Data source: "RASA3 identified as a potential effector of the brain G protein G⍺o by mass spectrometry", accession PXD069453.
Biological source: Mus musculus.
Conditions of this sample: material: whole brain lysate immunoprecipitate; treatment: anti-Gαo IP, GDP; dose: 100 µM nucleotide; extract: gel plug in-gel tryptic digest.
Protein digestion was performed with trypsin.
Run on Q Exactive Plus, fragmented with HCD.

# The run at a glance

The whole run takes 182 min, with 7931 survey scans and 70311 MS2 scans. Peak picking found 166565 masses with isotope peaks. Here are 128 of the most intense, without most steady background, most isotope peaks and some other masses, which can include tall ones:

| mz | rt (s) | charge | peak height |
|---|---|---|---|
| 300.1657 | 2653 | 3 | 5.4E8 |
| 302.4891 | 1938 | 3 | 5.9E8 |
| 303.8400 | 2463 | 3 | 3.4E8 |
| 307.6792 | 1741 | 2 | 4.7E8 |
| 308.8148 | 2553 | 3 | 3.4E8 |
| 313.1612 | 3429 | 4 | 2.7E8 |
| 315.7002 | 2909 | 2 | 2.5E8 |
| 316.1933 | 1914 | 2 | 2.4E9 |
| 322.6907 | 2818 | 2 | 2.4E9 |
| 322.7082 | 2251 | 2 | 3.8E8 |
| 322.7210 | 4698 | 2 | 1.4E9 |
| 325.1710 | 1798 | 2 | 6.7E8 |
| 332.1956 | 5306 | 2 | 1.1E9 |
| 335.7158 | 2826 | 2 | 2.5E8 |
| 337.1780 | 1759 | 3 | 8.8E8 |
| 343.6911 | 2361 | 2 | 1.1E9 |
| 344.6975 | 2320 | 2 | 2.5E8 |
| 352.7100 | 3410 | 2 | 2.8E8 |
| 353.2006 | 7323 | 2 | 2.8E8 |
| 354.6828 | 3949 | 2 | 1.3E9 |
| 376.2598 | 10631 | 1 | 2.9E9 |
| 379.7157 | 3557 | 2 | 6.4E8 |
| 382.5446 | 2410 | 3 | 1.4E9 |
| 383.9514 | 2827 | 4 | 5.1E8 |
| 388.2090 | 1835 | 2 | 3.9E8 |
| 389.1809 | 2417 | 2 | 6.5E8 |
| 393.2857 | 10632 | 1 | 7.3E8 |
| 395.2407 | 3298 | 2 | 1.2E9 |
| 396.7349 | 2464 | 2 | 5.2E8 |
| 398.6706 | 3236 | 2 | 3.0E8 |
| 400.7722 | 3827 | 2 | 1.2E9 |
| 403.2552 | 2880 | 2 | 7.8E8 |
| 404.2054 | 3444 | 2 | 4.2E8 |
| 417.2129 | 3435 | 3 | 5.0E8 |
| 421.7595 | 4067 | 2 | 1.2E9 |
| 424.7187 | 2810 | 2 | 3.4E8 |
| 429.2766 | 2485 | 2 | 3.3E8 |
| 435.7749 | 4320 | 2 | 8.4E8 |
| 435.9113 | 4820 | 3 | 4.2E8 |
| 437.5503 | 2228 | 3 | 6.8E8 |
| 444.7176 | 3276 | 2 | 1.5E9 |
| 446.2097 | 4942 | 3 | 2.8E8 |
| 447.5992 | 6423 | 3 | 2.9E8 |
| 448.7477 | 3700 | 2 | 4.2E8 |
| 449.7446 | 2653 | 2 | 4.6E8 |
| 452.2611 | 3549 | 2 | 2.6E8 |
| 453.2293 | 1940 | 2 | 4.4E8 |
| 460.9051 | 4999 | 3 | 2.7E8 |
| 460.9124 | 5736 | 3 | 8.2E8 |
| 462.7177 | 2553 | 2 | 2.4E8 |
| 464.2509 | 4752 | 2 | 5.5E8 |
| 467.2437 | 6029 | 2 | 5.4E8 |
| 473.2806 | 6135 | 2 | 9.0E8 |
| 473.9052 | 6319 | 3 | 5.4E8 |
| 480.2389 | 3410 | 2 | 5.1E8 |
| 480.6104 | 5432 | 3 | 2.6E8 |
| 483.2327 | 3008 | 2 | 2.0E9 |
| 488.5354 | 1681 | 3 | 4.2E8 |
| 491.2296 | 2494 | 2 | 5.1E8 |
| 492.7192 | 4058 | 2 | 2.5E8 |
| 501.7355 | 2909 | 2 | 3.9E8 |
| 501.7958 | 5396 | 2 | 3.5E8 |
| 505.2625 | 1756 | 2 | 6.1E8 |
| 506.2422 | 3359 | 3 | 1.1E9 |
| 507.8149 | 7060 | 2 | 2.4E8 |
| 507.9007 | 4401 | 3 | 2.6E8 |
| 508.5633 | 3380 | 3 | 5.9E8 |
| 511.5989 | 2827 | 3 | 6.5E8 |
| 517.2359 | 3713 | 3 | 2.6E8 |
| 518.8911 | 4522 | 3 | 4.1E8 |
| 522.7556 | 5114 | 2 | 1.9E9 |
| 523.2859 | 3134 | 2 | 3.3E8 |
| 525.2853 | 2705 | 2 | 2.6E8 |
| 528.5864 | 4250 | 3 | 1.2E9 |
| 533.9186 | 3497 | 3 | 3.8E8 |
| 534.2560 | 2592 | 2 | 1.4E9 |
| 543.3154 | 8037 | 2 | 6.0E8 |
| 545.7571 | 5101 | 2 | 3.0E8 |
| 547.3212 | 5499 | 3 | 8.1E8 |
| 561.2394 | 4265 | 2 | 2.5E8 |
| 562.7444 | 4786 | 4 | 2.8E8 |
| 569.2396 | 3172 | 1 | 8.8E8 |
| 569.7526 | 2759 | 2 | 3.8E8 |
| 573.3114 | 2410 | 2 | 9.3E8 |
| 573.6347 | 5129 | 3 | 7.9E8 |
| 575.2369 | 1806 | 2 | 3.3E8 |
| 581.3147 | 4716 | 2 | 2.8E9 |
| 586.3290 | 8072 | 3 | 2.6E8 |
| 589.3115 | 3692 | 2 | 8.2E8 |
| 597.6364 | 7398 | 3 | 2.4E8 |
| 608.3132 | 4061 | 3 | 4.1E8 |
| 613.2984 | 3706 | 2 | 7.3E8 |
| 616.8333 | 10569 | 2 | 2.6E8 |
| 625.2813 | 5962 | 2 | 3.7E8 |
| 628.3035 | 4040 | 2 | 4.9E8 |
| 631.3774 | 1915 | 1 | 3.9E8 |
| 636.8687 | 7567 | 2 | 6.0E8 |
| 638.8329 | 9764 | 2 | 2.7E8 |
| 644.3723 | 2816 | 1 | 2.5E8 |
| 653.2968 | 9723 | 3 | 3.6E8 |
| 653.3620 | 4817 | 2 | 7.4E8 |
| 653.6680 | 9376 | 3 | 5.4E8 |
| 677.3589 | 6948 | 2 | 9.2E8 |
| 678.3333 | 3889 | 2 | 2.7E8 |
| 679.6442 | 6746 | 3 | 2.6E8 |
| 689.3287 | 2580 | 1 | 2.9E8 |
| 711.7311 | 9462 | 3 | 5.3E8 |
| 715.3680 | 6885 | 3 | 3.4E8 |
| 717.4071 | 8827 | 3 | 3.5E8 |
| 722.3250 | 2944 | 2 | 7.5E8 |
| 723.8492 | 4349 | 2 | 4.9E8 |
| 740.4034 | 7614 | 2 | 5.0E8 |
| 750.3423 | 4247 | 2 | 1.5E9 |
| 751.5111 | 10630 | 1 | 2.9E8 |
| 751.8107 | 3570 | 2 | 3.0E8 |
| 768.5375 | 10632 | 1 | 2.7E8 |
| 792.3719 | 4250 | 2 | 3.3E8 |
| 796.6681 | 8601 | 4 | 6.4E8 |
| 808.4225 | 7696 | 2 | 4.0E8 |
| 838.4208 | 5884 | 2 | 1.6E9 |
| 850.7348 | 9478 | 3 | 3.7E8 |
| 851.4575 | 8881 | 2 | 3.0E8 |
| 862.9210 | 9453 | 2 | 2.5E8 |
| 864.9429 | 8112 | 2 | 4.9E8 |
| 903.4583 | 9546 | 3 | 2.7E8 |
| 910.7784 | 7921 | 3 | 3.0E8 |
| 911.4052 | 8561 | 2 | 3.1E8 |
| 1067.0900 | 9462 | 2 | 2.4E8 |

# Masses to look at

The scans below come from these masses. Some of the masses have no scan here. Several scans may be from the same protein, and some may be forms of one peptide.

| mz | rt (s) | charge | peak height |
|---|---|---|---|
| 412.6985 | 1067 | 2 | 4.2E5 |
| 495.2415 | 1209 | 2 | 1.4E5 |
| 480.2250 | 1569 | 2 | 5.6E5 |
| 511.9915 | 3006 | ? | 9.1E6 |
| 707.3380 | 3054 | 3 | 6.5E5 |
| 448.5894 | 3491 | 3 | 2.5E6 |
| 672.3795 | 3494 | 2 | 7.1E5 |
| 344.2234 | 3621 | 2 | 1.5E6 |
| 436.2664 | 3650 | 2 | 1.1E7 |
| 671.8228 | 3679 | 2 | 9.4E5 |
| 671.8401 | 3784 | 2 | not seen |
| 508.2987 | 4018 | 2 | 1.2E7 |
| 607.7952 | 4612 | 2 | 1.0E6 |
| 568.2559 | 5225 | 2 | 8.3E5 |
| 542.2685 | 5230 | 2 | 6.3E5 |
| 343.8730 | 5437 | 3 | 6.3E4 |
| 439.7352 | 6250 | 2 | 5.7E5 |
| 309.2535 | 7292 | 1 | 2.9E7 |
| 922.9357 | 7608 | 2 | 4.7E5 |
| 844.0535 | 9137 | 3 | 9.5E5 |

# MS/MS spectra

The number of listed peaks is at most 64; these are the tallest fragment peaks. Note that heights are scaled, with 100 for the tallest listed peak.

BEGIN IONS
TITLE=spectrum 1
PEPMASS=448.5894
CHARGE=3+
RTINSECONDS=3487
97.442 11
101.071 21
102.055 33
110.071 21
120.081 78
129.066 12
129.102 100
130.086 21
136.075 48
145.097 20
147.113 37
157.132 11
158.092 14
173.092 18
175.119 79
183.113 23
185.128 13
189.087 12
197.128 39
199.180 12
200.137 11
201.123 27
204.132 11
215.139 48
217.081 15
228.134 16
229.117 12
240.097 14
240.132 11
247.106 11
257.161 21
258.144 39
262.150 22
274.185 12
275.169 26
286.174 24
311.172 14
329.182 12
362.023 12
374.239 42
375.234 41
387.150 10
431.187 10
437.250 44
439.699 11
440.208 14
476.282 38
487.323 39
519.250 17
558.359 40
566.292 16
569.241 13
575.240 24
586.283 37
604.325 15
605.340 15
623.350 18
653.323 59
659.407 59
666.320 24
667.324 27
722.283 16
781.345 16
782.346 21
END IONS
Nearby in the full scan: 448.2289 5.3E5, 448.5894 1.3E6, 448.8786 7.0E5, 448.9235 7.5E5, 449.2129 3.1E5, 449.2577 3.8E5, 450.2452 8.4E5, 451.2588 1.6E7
Fragment annotation:
147.113	y1
275.169	y2
374.239	y3
487.323	y4
558.359	y5
659.407	y6
200.137	b2
329.182	b3
586.283	b5
129.102	y1-H2O
130.086	y1-NH3
257.161	y2-H2O
258.144	y2-NH3
183.113	b2-NH3
311.172	b3-H2O
286.174	int(TAL)
387.150	int(EQE)
101.071	Imm-Q
102.055	Imm-E
Proposed peptide: AKEQEVTALVQK
Certainty: 0.99

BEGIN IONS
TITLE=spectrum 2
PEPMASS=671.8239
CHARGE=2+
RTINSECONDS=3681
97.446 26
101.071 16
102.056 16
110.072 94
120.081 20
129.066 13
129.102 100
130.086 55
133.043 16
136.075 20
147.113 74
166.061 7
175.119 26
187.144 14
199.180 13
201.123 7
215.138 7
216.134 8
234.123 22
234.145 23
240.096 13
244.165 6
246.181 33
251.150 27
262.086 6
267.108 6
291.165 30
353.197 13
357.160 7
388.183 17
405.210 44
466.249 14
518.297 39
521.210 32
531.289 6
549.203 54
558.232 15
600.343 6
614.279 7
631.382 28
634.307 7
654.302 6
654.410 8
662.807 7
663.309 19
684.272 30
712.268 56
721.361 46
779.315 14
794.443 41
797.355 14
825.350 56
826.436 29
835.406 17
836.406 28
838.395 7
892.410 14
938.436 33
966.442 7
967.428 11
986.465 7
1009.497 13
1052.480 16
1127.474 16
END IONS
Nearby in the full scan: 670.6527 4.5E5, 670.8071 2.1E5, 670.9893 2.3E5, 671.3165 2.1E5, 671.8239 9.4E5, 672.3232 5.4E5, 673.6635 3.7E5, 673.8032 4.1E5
Fragment annotation:
147.113	y1
234.145	y2
291.165	y3
405.210	y4
518.297	y5
631.382	y6
794.443	y7
466.249	y8++
240.096	b2
549.203	b5
712.268	b6
825.350	b7
938.436	b8
1052.480	b9
129.102	y1-H2O
130.086	y1-NH3
216.134	y2-H2O
388.183	y4-NH3
521.210	a5
684.272	a6
797.355	a7
662.807	parent-H2O++
663.309	parent-NH3++
101.071	Imm-Q
110.072	Imm-H
136.075	Imm-Y
Proposed peptide: [-17.0265]-QQGDHYILNGSK
Certainty: 0.99

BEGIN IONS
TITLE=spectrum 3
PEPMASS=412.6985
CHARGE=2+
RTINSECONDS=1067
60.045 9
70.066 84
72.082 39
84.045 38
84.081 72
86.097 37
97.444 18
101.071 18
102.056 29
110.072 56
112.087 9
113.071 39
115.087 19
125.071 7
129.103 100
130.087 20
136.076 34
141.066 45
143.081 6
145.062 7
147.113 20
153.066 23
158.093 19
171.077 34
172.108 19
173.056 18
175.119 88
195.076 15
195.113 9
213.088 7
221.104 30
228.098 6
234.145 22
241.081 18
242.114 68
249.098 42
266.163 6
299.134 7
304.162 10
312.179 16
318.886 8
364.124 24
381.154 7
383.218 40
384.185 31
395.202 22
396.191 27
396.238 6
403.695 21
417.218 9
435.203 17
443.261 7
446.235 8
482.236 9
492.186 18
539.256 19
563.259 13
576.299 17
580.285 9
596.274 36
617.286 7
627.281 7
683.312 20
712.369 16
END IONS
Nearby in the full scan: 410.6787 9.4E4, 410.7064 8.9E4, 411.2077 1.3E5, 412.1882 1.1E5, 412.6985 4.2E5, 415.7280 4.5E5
Fragment annotation:
147.113	y1
234.145	y2
576.299	y5
249.098	b2
364.124	b3
492.186	b4
129.103	y1-H2O
130.087	y1-NH3
443.261	y4-H2O
84.045	a1
221.104	a2
403.695	parent-H2O++
381.154	int(HDQ)
60.045	Imm-S
72.082	Imm-V
84.081	Imm-K-NH3
101.071	Imm-Q
110.072	Imm-H
Proposed peptide: [-17.0265]-QHDQVSK
Certainty: 0.95

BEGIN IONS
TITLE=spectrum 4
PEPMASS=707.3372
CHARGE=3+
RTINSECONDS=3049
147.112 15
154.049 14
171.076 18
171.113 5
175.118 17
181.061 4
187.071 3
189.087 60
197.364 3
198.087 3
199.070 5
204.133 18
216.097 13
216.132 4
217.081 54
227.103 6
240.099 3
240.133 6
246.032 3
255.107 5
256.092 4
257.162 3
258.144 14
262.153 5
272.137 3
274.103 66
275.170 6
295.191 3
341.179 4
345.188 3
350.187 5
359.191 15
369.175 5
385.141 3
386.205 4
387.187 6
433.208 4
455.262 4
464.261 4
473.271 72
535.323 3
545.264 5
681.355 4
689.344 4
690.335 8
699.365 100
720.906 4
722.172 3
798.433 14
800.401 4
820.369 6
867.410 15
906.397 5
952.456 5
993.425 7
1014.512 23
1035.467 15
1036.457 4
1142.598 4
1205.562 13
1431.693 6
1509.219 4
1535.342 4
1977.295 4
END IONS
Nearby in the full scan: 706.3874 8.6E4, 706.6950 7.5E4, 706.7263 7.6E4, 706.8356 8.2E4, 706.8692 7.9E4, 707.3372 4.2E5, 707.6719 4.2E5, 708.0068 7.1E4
Fragment annotation:
147.112	y1
275.170	y2
473.271	y4
699.365	y6
350.187	y6++
798.433	y7
1014.512	y9
1142.598	y10
1431.693	y13
867.410	y16++
952.456	y18++
217.081	b2
274.103	b3
387.187	b4
257.162	y2-H2O
258.144	y2-NH3
359.191	y3-NH3
455.262	y4-H2O
681.355	y6-H2O
341.179	y6-H2O++
199.070	b2-H2O
256.092	b3-H2O
369.175	b4-H2O
189.087	a2
171.113	int(GL)
187.071	int(EG)
198.087	int(SQ-H2O)
216.097	int(SQ)
216.132	int(SK)
227.103	int(PE)
386.205	int(GLSQ)
Proposed peptide: SEGLSQSSDSKSEVPEPTQK
Certainty: 0.99

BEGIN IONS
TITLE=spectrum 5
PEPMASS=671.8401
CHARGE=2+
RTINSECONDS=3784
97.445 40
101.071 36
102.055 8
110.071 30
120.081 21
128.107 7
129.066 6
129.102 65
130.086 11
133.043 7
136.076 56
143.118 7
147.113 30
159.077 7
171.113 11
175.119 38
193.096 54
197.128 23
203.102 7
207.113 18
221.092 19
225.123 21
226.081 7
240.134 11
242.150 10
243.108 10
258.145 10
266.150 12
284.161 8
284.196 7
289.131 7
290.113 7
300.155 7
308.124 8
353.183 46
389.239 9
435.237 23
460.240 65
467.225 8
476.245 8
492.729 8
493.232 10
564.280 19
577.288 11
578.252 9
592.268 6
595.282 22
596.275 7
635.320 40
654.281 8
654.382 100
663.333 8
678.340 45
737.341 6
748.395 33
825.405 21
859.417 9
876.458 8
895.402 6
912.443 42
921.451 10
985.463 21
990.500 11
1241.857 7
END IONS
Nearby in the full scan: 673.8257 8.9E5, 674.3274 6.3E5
Fragment annotation:
147.113	y1
435.237	y3
564.280	y4
635.320	y5
748.395	y6
876.458	y7
990.500	y8
225.123	b2
353.183	b3
467.225	b4
595.282	b5
129.102	y1-H2O
130.086	y1-NH3
207.113	b2-H2O
578.252	b5-NH3
197.128	a2
663.333	parent-NH3++
101.071	Imm-Q
102.055	Imm-E
133.043	Imm-C(cam)
Proposed peptide: [-17.0265]-QLQNQLAEC[+57.0215]KK
Certainty: 0.99

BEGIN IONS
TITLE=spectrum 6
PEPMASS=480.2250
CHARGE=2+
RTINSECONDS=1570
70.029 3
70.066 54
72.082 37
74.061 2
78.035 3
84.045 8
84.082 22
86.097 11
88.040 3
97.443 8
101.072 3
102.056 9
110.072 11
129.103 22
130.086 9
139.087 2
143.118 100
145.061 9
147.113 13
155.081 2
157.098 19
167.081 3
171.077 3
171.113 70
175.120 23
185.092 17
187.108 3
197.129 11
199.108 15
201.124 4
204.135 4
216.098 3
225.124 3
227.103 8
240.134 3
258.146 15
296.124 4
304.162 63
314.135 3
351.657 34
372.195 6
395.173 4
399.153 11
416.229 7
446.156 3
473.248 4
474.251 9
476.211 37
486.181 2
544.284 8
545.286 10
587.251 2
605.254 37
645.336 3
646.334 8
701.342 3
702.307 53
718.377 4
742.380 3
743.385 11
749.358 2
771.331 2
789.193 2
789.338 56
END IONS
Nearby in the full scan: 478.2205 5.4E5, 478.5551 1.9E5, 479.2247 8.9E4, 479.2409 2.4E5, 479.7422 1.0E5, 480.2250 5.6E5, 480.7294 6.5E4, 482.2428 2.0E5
Fragment annotation:
175.120	y1
304.162	y2
476.211	y4
605.254	y5
702.307	y6
351.657	y6++
789.338	y7
395.173	y7++
171.113	b2
258.146	b3
771.331	y7-H2O
240.134	b3-H2O
143.118	a2
157.098	int(SP-CO)
167.081	int(SP-H2O)
185.092	int(SP)
187.108	int(VS)
199.108	int(PE-CO)
227.103	int(PE)
296.124	int(SPE-H2O)
314.135	int(SPE)
399.153	int(PEGD)
70.066	Imm-P
72.082	Imm-V
84.045	Imm-E-H2O
88.040	Imm-D
102.056	Imm-E
Proposed peptide: AVSPEGDER
Certainty: 0.99

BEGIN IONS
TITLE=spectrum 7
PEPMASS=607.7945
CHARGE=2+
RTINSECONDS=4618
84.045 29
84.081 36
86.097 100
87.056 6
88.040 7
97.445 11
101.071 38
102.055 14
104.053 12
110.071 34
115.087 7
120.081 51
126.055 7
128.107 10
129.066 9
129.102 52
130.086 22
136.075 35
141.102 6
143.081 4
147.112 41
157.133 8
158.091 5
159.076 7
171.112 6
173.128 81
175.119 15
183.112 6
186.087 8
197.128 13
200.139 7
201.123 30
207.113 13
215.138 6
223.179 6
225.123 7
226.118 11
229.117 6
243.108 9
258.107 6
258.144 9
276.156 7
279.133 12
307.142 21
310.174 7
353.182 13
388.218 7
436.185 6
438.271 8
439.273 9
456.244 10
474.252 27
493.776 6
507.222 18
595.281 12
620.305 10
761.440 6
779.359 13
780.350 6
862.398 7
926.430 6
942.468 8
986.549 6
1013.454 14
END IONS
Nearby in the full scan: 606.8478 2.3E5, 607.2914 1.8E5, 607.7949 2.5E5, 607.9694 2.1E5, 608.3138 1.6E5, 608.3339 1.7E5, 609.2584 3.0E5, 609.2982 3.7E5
Compared with scan 5, the neutral mass is about 128.09 Da lighter. The peaks in common include that scan's b2, b3, b5 and y1. Shifted by that mass: that scan's y3 to 307.142 (y2 here), y4 to 436.185 (y3 here), y5 to 507.222 (y4 here), y6 to 620.305 (y5 here), y8 to 862.398 (y7 here).
Fragment annotation:
147.112	y1
307.142	y2
436.185	y3
507.222	y4
620.305	y5
862.398	y7
225.123	b2
353.182	b3
595.281	b5
129.102	y1-H2O
130.086	y1-NH3
207.113	b2-H2O
84.045	a1
197.128	a2
84.081	Imm-K-NH3
86.097	Imm-L/I
87.056	Imm-N
101.071	Imm-Q
102.055	Imm-E
Proposed peptide: [-17.0265]-QLQNQLAEC[+57.0215]K
Certainty: 0.99

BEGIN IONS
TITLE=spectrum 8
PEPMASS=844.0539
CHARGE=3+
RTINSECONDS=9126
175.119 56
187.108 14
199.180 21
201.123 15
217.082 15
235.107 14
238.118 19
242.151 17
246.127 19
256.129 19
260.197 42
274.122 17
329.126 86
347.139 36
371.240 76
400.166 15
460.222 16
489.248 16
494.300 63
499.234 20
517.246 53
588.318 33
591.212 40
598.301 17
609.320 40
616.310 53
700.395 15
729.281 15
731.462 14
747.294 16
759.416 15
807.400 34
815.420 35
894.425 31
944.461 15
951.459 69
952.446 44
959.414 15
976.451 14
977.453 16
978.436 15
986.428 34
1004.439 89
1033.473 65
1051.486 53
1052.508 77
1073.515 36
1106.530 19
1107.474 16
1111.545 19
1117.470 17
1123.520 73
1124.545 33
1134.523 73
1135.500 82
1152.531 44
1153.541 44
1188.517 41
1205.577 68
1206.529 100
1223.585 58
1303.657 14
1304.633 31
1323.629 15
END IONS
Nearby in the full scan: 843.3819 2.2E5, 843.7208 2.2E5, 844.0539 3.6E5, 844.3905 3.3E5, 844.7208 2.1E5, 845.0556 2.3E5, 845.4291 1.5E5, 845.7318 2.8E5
Fragment annotation: no assignments
Proposed peptide: unknown

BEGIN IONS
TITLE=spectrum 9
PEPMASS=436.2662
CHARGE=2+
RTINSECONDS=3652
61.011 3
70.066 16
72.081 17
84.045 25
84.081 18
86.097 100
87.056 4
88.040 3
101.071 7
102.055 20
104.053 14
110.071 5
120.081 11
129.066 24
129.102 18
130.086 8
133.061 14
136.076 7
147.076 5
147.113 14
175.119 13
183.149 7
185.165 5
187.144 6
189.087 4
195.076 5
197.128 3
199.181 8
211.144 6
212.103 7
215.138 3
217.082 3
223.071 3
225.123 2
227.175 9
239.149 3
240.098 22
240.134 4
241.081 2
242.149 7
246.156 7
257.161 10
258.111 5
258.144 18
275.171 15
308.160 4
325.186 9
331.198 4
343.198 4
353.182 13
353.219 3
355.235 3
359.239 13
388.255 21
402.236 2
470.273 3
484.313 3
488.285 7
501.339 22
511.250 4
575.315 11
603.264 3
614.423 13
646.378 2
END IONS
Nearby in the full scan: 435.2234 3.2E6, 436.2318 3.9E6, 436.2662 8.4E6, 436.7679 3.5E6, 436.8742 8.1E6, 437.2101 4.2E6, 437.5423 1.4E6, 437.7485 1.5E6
Fragment annotation:
147.113	y1
275.171	y2
388.255	y3
501.339	y4
614.423	y5
258.111	b2
129.102	y1-H2O
130.086	y1-NH3
257.161	y2-H2O
258.144	y2-NH3
484.313	y4-NH3
240.098	b2-H2O
241.081	b2-NH3
353.182	b3-H2O
102.055	a1
343.198	a3
199.181	int(IL-CO)
227.175	int(IL)
242.149	int(QI)
355.235	int(QIL)
84.045	Imm-E-H2O
84.081	Imm-K-NH3
86.097	Imm-L/I
101.071	Imm-Q
Proposed peptide: EQILLQK
Certainty: 0.99
Apparently also in the isolation window: DTKEEMSELAR (3+), giving y1 175.119, b2 217.082, y2 246.156, y3 359.239, y4 488.285, y5 575.315, b5 603.264

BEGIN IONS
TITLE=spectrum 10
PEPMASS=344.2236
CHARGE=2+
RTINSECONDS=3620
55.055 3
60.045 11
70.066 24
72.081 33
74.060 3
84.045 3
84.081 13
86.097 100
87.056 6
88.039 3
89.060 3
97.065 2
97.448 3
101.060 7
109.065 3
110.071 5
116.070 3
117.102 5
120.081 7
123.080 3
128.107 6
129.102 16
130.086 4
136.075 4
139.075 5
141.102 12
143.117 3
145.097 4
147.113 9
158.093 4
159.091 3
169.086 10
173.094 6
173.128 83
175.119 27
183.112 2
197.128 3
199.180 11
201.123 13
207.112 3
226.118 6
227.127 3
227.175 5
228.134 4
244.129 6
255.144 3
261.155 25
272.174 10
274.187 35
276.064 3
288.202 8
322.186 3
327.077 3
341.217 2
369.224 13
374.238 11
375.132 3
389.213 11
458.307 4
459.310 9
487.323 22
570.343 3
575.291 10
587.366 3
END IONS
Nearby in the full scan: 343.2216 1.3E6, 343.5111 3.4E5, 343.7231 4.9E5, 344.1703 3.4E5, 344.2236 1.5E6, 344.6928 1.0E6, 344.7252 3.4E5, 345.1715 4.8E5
Fragment annotation:
147.113	y1
261.155	y3
374.238	y4
487.323	y5
201.123	b2
129.102	y1-H2O
130.086	y1-NH3
244.129	y3-NH3
183.112	b2-H2O
74.060	a1
173.128	a2
199.180	int(II-CO)
227.175	int(II)
228.134	int(IGG)
341.217	int(IIGG)
72.081	Imm-V
84.081	Imm-K-NH3
86.097	Imm-L/I
Proposed peptide: TVIIGGK
Certainty: 0.50

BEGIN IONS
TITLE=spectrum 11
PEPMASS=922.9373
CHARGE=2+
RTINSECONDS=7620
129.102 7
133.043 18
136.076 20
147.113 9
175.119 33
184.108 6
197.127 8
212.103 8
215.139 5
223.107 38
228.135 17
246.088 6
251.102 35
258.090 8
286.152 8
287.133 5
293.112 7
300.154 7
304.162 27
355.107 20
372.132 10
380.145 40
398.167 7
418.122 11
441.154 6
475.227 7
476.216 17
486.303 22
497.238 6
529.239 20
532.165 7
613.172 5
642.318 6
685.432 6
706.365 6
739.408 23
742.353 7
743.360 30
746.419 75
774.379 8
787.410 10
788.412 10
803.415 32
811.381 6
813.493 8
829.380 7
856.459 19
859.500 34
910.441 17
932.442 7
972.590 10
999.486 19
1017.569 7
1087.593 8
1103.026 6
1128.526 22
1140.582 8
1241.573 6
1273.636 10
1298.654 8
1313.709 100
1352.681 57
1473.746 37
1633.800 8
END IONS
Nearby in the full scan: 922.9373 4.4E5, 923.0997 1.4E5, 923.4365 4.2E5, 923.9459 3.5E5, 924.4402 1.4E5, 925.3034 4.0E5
Fragment annotation:
175.119	y1
486.303	y4
746.419	y6
859.500	y7
972.590	y8
1313.709	y11
1473.746	y12
212.103	b2
372.132	b3
532.165	b4
355.107	b3-NH3
184.108	a2
418.122	int(PC[+57.0215]C[+57.0215])
133.043	Imm-C(cam)
136.076	Imm-Y
Proposed peptide: NPC[+57.0215]C[+57.0215]PEDILPYPTIR
Certainty: 0.99

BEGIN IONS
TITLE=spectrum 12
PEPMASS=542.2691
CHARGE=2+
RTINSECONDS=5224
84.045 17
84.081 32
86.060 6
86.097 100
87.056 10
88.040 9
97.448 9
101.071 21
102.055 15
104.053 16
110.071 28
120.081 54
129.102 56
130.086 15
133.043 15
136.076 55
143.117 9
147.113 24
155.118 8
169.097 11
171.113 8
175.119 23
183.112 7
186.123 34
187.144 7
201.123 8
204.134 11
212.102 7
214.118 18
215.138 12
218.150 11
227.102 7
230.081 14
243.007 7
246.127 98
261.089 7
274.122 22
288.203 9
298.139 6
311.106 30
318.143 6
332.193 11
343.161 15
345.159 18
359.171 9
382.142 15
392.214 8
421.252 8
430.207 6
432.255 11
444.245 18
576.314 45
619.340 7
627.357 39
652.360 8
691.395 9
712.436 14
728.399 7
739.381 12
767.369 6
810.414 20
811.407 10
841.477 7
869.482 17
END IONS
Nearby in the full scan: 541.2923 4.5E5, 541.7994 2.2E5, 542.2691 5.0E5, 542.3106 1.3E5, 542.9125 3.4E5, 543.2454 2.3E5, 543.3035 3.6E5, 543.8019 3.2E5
Fragment annotation:
147.113	y1
218.150	y2
332.193	y3
576.314	y5
739.381	y6
810.414	y7
274.122	b2
345.159	b3
129.102	y1-H2O
130.086	y1-NH3
201.123	y2-NH3
133.043	a1
246.127	a2
359.171	int(PFN)
430.207	int(PFNA)
84.081	Imm-K-NH3
86.097	Imm-L/I
87.056	Imm-N
120.081	Imm-F
136.076	Imm-Y
Proposed peptide: C[+57.0215]IAYPFNAK
Certainty: 0.99

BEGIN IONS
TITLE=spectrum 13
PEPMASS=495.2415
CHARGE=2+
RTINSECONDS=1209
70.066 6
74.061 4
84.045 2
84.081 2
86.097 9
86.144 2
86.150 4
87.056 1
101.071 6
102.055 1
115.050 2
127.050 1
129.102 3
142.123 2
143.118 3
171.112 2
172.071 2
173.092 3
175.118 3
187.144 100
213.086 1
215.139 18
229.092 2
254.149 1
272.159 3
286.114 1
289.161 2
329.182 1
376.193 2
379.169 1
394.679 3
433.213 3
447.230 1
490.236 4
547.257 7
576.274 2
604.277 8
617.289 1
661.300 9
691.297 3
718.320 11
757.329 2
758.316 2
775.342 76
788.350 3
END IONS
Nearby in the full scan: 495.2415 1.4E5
Fragment annotation:
175.118	y1
289.161	y3
376.193	y4
433.213	y5
490.236	y6
547.257	y7
604.277	y8
661.300	y9
718.320	y10
775.342	y11
215.139	b2
272.159	b3
329.182	b4
757.329	y11-H2O
758.316	y11-NH3
379.169	y11-H2O++
254.149	b3-H2O
74.061	a1
187.144	a2
87.056	int(GG-CO)
115.050	int(GG)
143.118	int(LG-CO)
171.112	int(LG)
172.071	int(GGG)
229.092	int(GGGG)
86.097	Imm-L/I
Proposed peptide: TLGGGGGGGSGGR
Certainty: 0.99

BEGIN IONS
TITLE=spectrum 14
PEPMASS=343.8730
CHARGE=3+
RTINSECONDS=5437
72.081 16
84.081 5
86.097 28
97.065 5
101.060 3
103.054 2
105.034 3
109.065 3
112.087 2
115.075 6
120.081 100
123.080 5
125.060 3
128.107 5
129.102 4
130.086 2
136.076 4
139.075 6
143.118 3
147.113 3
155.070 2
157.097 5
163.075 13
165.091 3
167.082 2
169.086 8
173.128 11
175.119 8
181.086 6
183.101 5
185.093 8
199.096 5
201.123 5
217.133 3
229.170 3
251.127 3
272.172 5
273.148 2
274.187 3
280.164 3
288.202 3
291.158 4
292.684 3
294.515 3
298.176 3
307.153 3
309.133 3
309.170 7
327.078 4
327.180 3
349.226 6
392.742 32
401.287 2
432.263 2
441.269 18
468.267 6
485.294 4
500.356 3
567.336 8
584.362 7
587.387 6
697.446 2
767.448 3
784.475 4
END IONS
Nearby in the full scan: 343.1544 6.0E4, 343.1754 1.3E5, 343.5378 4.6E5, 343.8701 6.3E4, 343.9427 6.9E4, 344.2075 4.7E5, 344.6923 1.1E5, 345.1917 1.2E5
Fragment annotation:
175.119	y1
274.187	y2
584.362	y5
292.684	y5++
697.446	y6
349.226	y6++
167.082	b3++
567.336	y5-NH3
72.081	Imm-V
84.081	Imm-K-NH3
86.097	Imm-L/I
112.087	Imm-R-NH3
Proposed peptide: KM[+15.9949]GLRPGVR
Certainty: 0.75

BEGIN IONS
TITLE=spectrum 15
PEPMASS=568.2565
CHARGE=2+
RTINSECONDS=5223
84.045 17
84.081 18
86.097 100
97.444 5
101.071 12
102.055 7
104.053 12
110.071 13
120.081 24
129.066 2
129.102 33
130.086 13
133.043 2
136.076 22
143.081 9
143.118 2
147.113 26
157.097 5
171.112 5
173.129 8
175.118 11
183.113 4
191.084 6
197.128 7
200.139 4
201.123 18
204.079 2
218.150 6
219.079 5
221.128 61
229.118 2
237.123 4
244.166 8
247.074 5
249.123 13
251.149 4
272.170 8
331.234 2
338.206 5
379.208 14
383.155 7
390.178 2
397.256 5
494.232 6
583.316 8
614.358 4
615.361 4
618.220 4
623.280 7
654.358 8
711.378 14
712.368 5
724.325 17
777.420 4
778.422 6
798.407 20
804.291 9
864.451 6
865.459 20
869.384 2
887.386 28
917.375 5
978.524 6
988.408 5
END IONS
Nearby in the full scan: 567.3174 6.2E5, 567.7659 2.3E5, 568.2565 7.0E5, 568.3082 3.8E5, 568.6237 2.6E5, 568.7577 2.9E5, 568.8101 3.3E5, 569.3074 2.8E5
Fragment annotation:
175.118	y1
379.208	y3
494.232	y4
623.280	y5
724.325	y6
887.386	y7
249.123	b2
869.384	y7-H2O
221.128	a2
84.045	Imm-E-H2O
102.055	Imm-E
120.081	Imm-F
136.076	Imm-Y
Proposed peptide: TFYTEDFGR
Certainty: 0.99

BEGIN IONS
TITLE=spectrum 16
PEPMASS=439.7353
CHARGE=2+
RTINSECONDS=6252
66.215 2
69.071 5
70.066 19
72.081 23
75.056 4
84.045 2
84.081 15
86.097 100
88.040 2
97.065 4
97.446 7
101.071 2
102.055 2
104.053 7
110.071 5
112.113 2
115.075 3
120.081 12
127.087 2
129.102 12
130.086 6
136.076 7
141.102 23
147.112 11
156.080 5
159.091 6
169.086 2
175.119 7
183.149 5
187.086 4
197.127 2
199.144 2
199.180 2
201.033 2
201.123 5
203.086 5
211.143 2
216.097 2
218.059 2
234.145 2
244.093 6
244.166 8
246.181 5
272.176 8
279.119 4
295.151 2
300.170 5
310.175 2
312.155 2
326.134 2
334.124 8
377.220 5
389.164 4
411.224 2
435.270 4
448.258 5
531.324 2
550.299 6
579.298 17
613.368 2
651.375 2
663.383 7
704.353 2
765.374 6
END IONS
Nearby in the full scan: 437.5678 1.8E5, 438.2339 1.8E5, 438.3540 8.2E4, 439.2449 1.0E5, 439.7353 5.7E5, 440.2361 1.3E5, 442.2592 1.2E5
Fragment annotation:
147.112	y1
246.181	y2
377.220	y3
448.258	y4
579.298	y5
765.374	y6
300.170	b2
129.102	y1-H2O
130.086	y1-NH3
272.176	a2
203.086	int(MA)
334.124	int(MAM)
389.164	int(WMA)
72.081	Imm-V
84.081	Imm-K-NH3
86.097	Imm-L/I
104.053	Imm-M
159.091	Imm-W
Proposed peptide: IWMAMVK
Certainty: 0.99

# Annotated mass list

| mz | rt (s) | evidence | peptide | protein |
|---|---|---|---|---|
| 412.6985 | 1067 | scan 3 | [-17.0265]-QHDQVSK | Rai14 |
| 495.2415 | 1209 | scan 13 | TLGGGGGGGSGGR | Srcin1 |
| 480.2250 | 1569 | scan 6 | AVSPEGDER | Arhgap32 |
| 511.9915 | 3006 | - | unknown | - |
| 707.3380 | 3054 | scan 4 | SEGLSQSSDSKSEVPEPTQK | Map4k4 |
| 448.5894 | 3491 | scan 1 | AKEQEVTALVQK | Rai14 |
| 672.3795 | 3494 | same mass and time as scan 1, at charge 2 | AKEQEVTALVQK | Rai14 |
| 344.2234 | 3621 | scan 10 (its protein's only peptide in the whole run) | TVIIGGK (only a guess) | Pygl (or a close relative), if the peptide is right (rests on one peptide) |
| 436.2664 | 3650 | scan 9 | EQILLQK | Actn2 |
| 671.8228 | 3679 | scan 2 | [-17.0265]-QQGDHYILNGSK | Acad8 |
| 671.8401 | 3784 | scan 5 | [-17.0265]-QLQNQLAEC[+57.0215]KK | Rai14 |
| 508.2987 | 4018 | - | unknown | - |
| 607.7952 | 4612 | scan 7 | [-17.0265]-QLQNQLAEC[+57.0215]K | Rai14 |
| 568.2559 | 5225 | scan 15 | TFYTEDFGR | Ajm1 |
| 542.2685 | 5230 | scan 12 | C[+57.0215]IAYPFNAK | Cadps (or a close relative) |
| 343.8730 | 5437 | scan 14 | KM[+15.9949]GLRPGVR (uncertain) | Maged1, if the peptide is right |
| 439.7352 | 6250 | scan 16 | IWMAMVK | Cpt1a |
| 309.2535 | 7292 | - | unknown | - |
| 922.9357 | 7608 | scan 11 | NPC[+57.0215]C[+57.0215]PEDILPYPTIR | Arhgap32 |
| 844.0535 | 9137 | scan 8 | unknown | - |

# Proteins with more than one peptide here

- Scans 1, 3, 5 and 7: 4 peptides of Ankycorbin (Rai14, Q9EP71). These scans cover residues 255-261, 843-854 and 926-936 of its 979 residues.
- Scans 6 and 11: 2 peptides of Rho GTPase-activating protein 32 (Arhgap32, Q811P8). These scans cover residues 1570-1584 and 1821-1829 of its 2089 residues.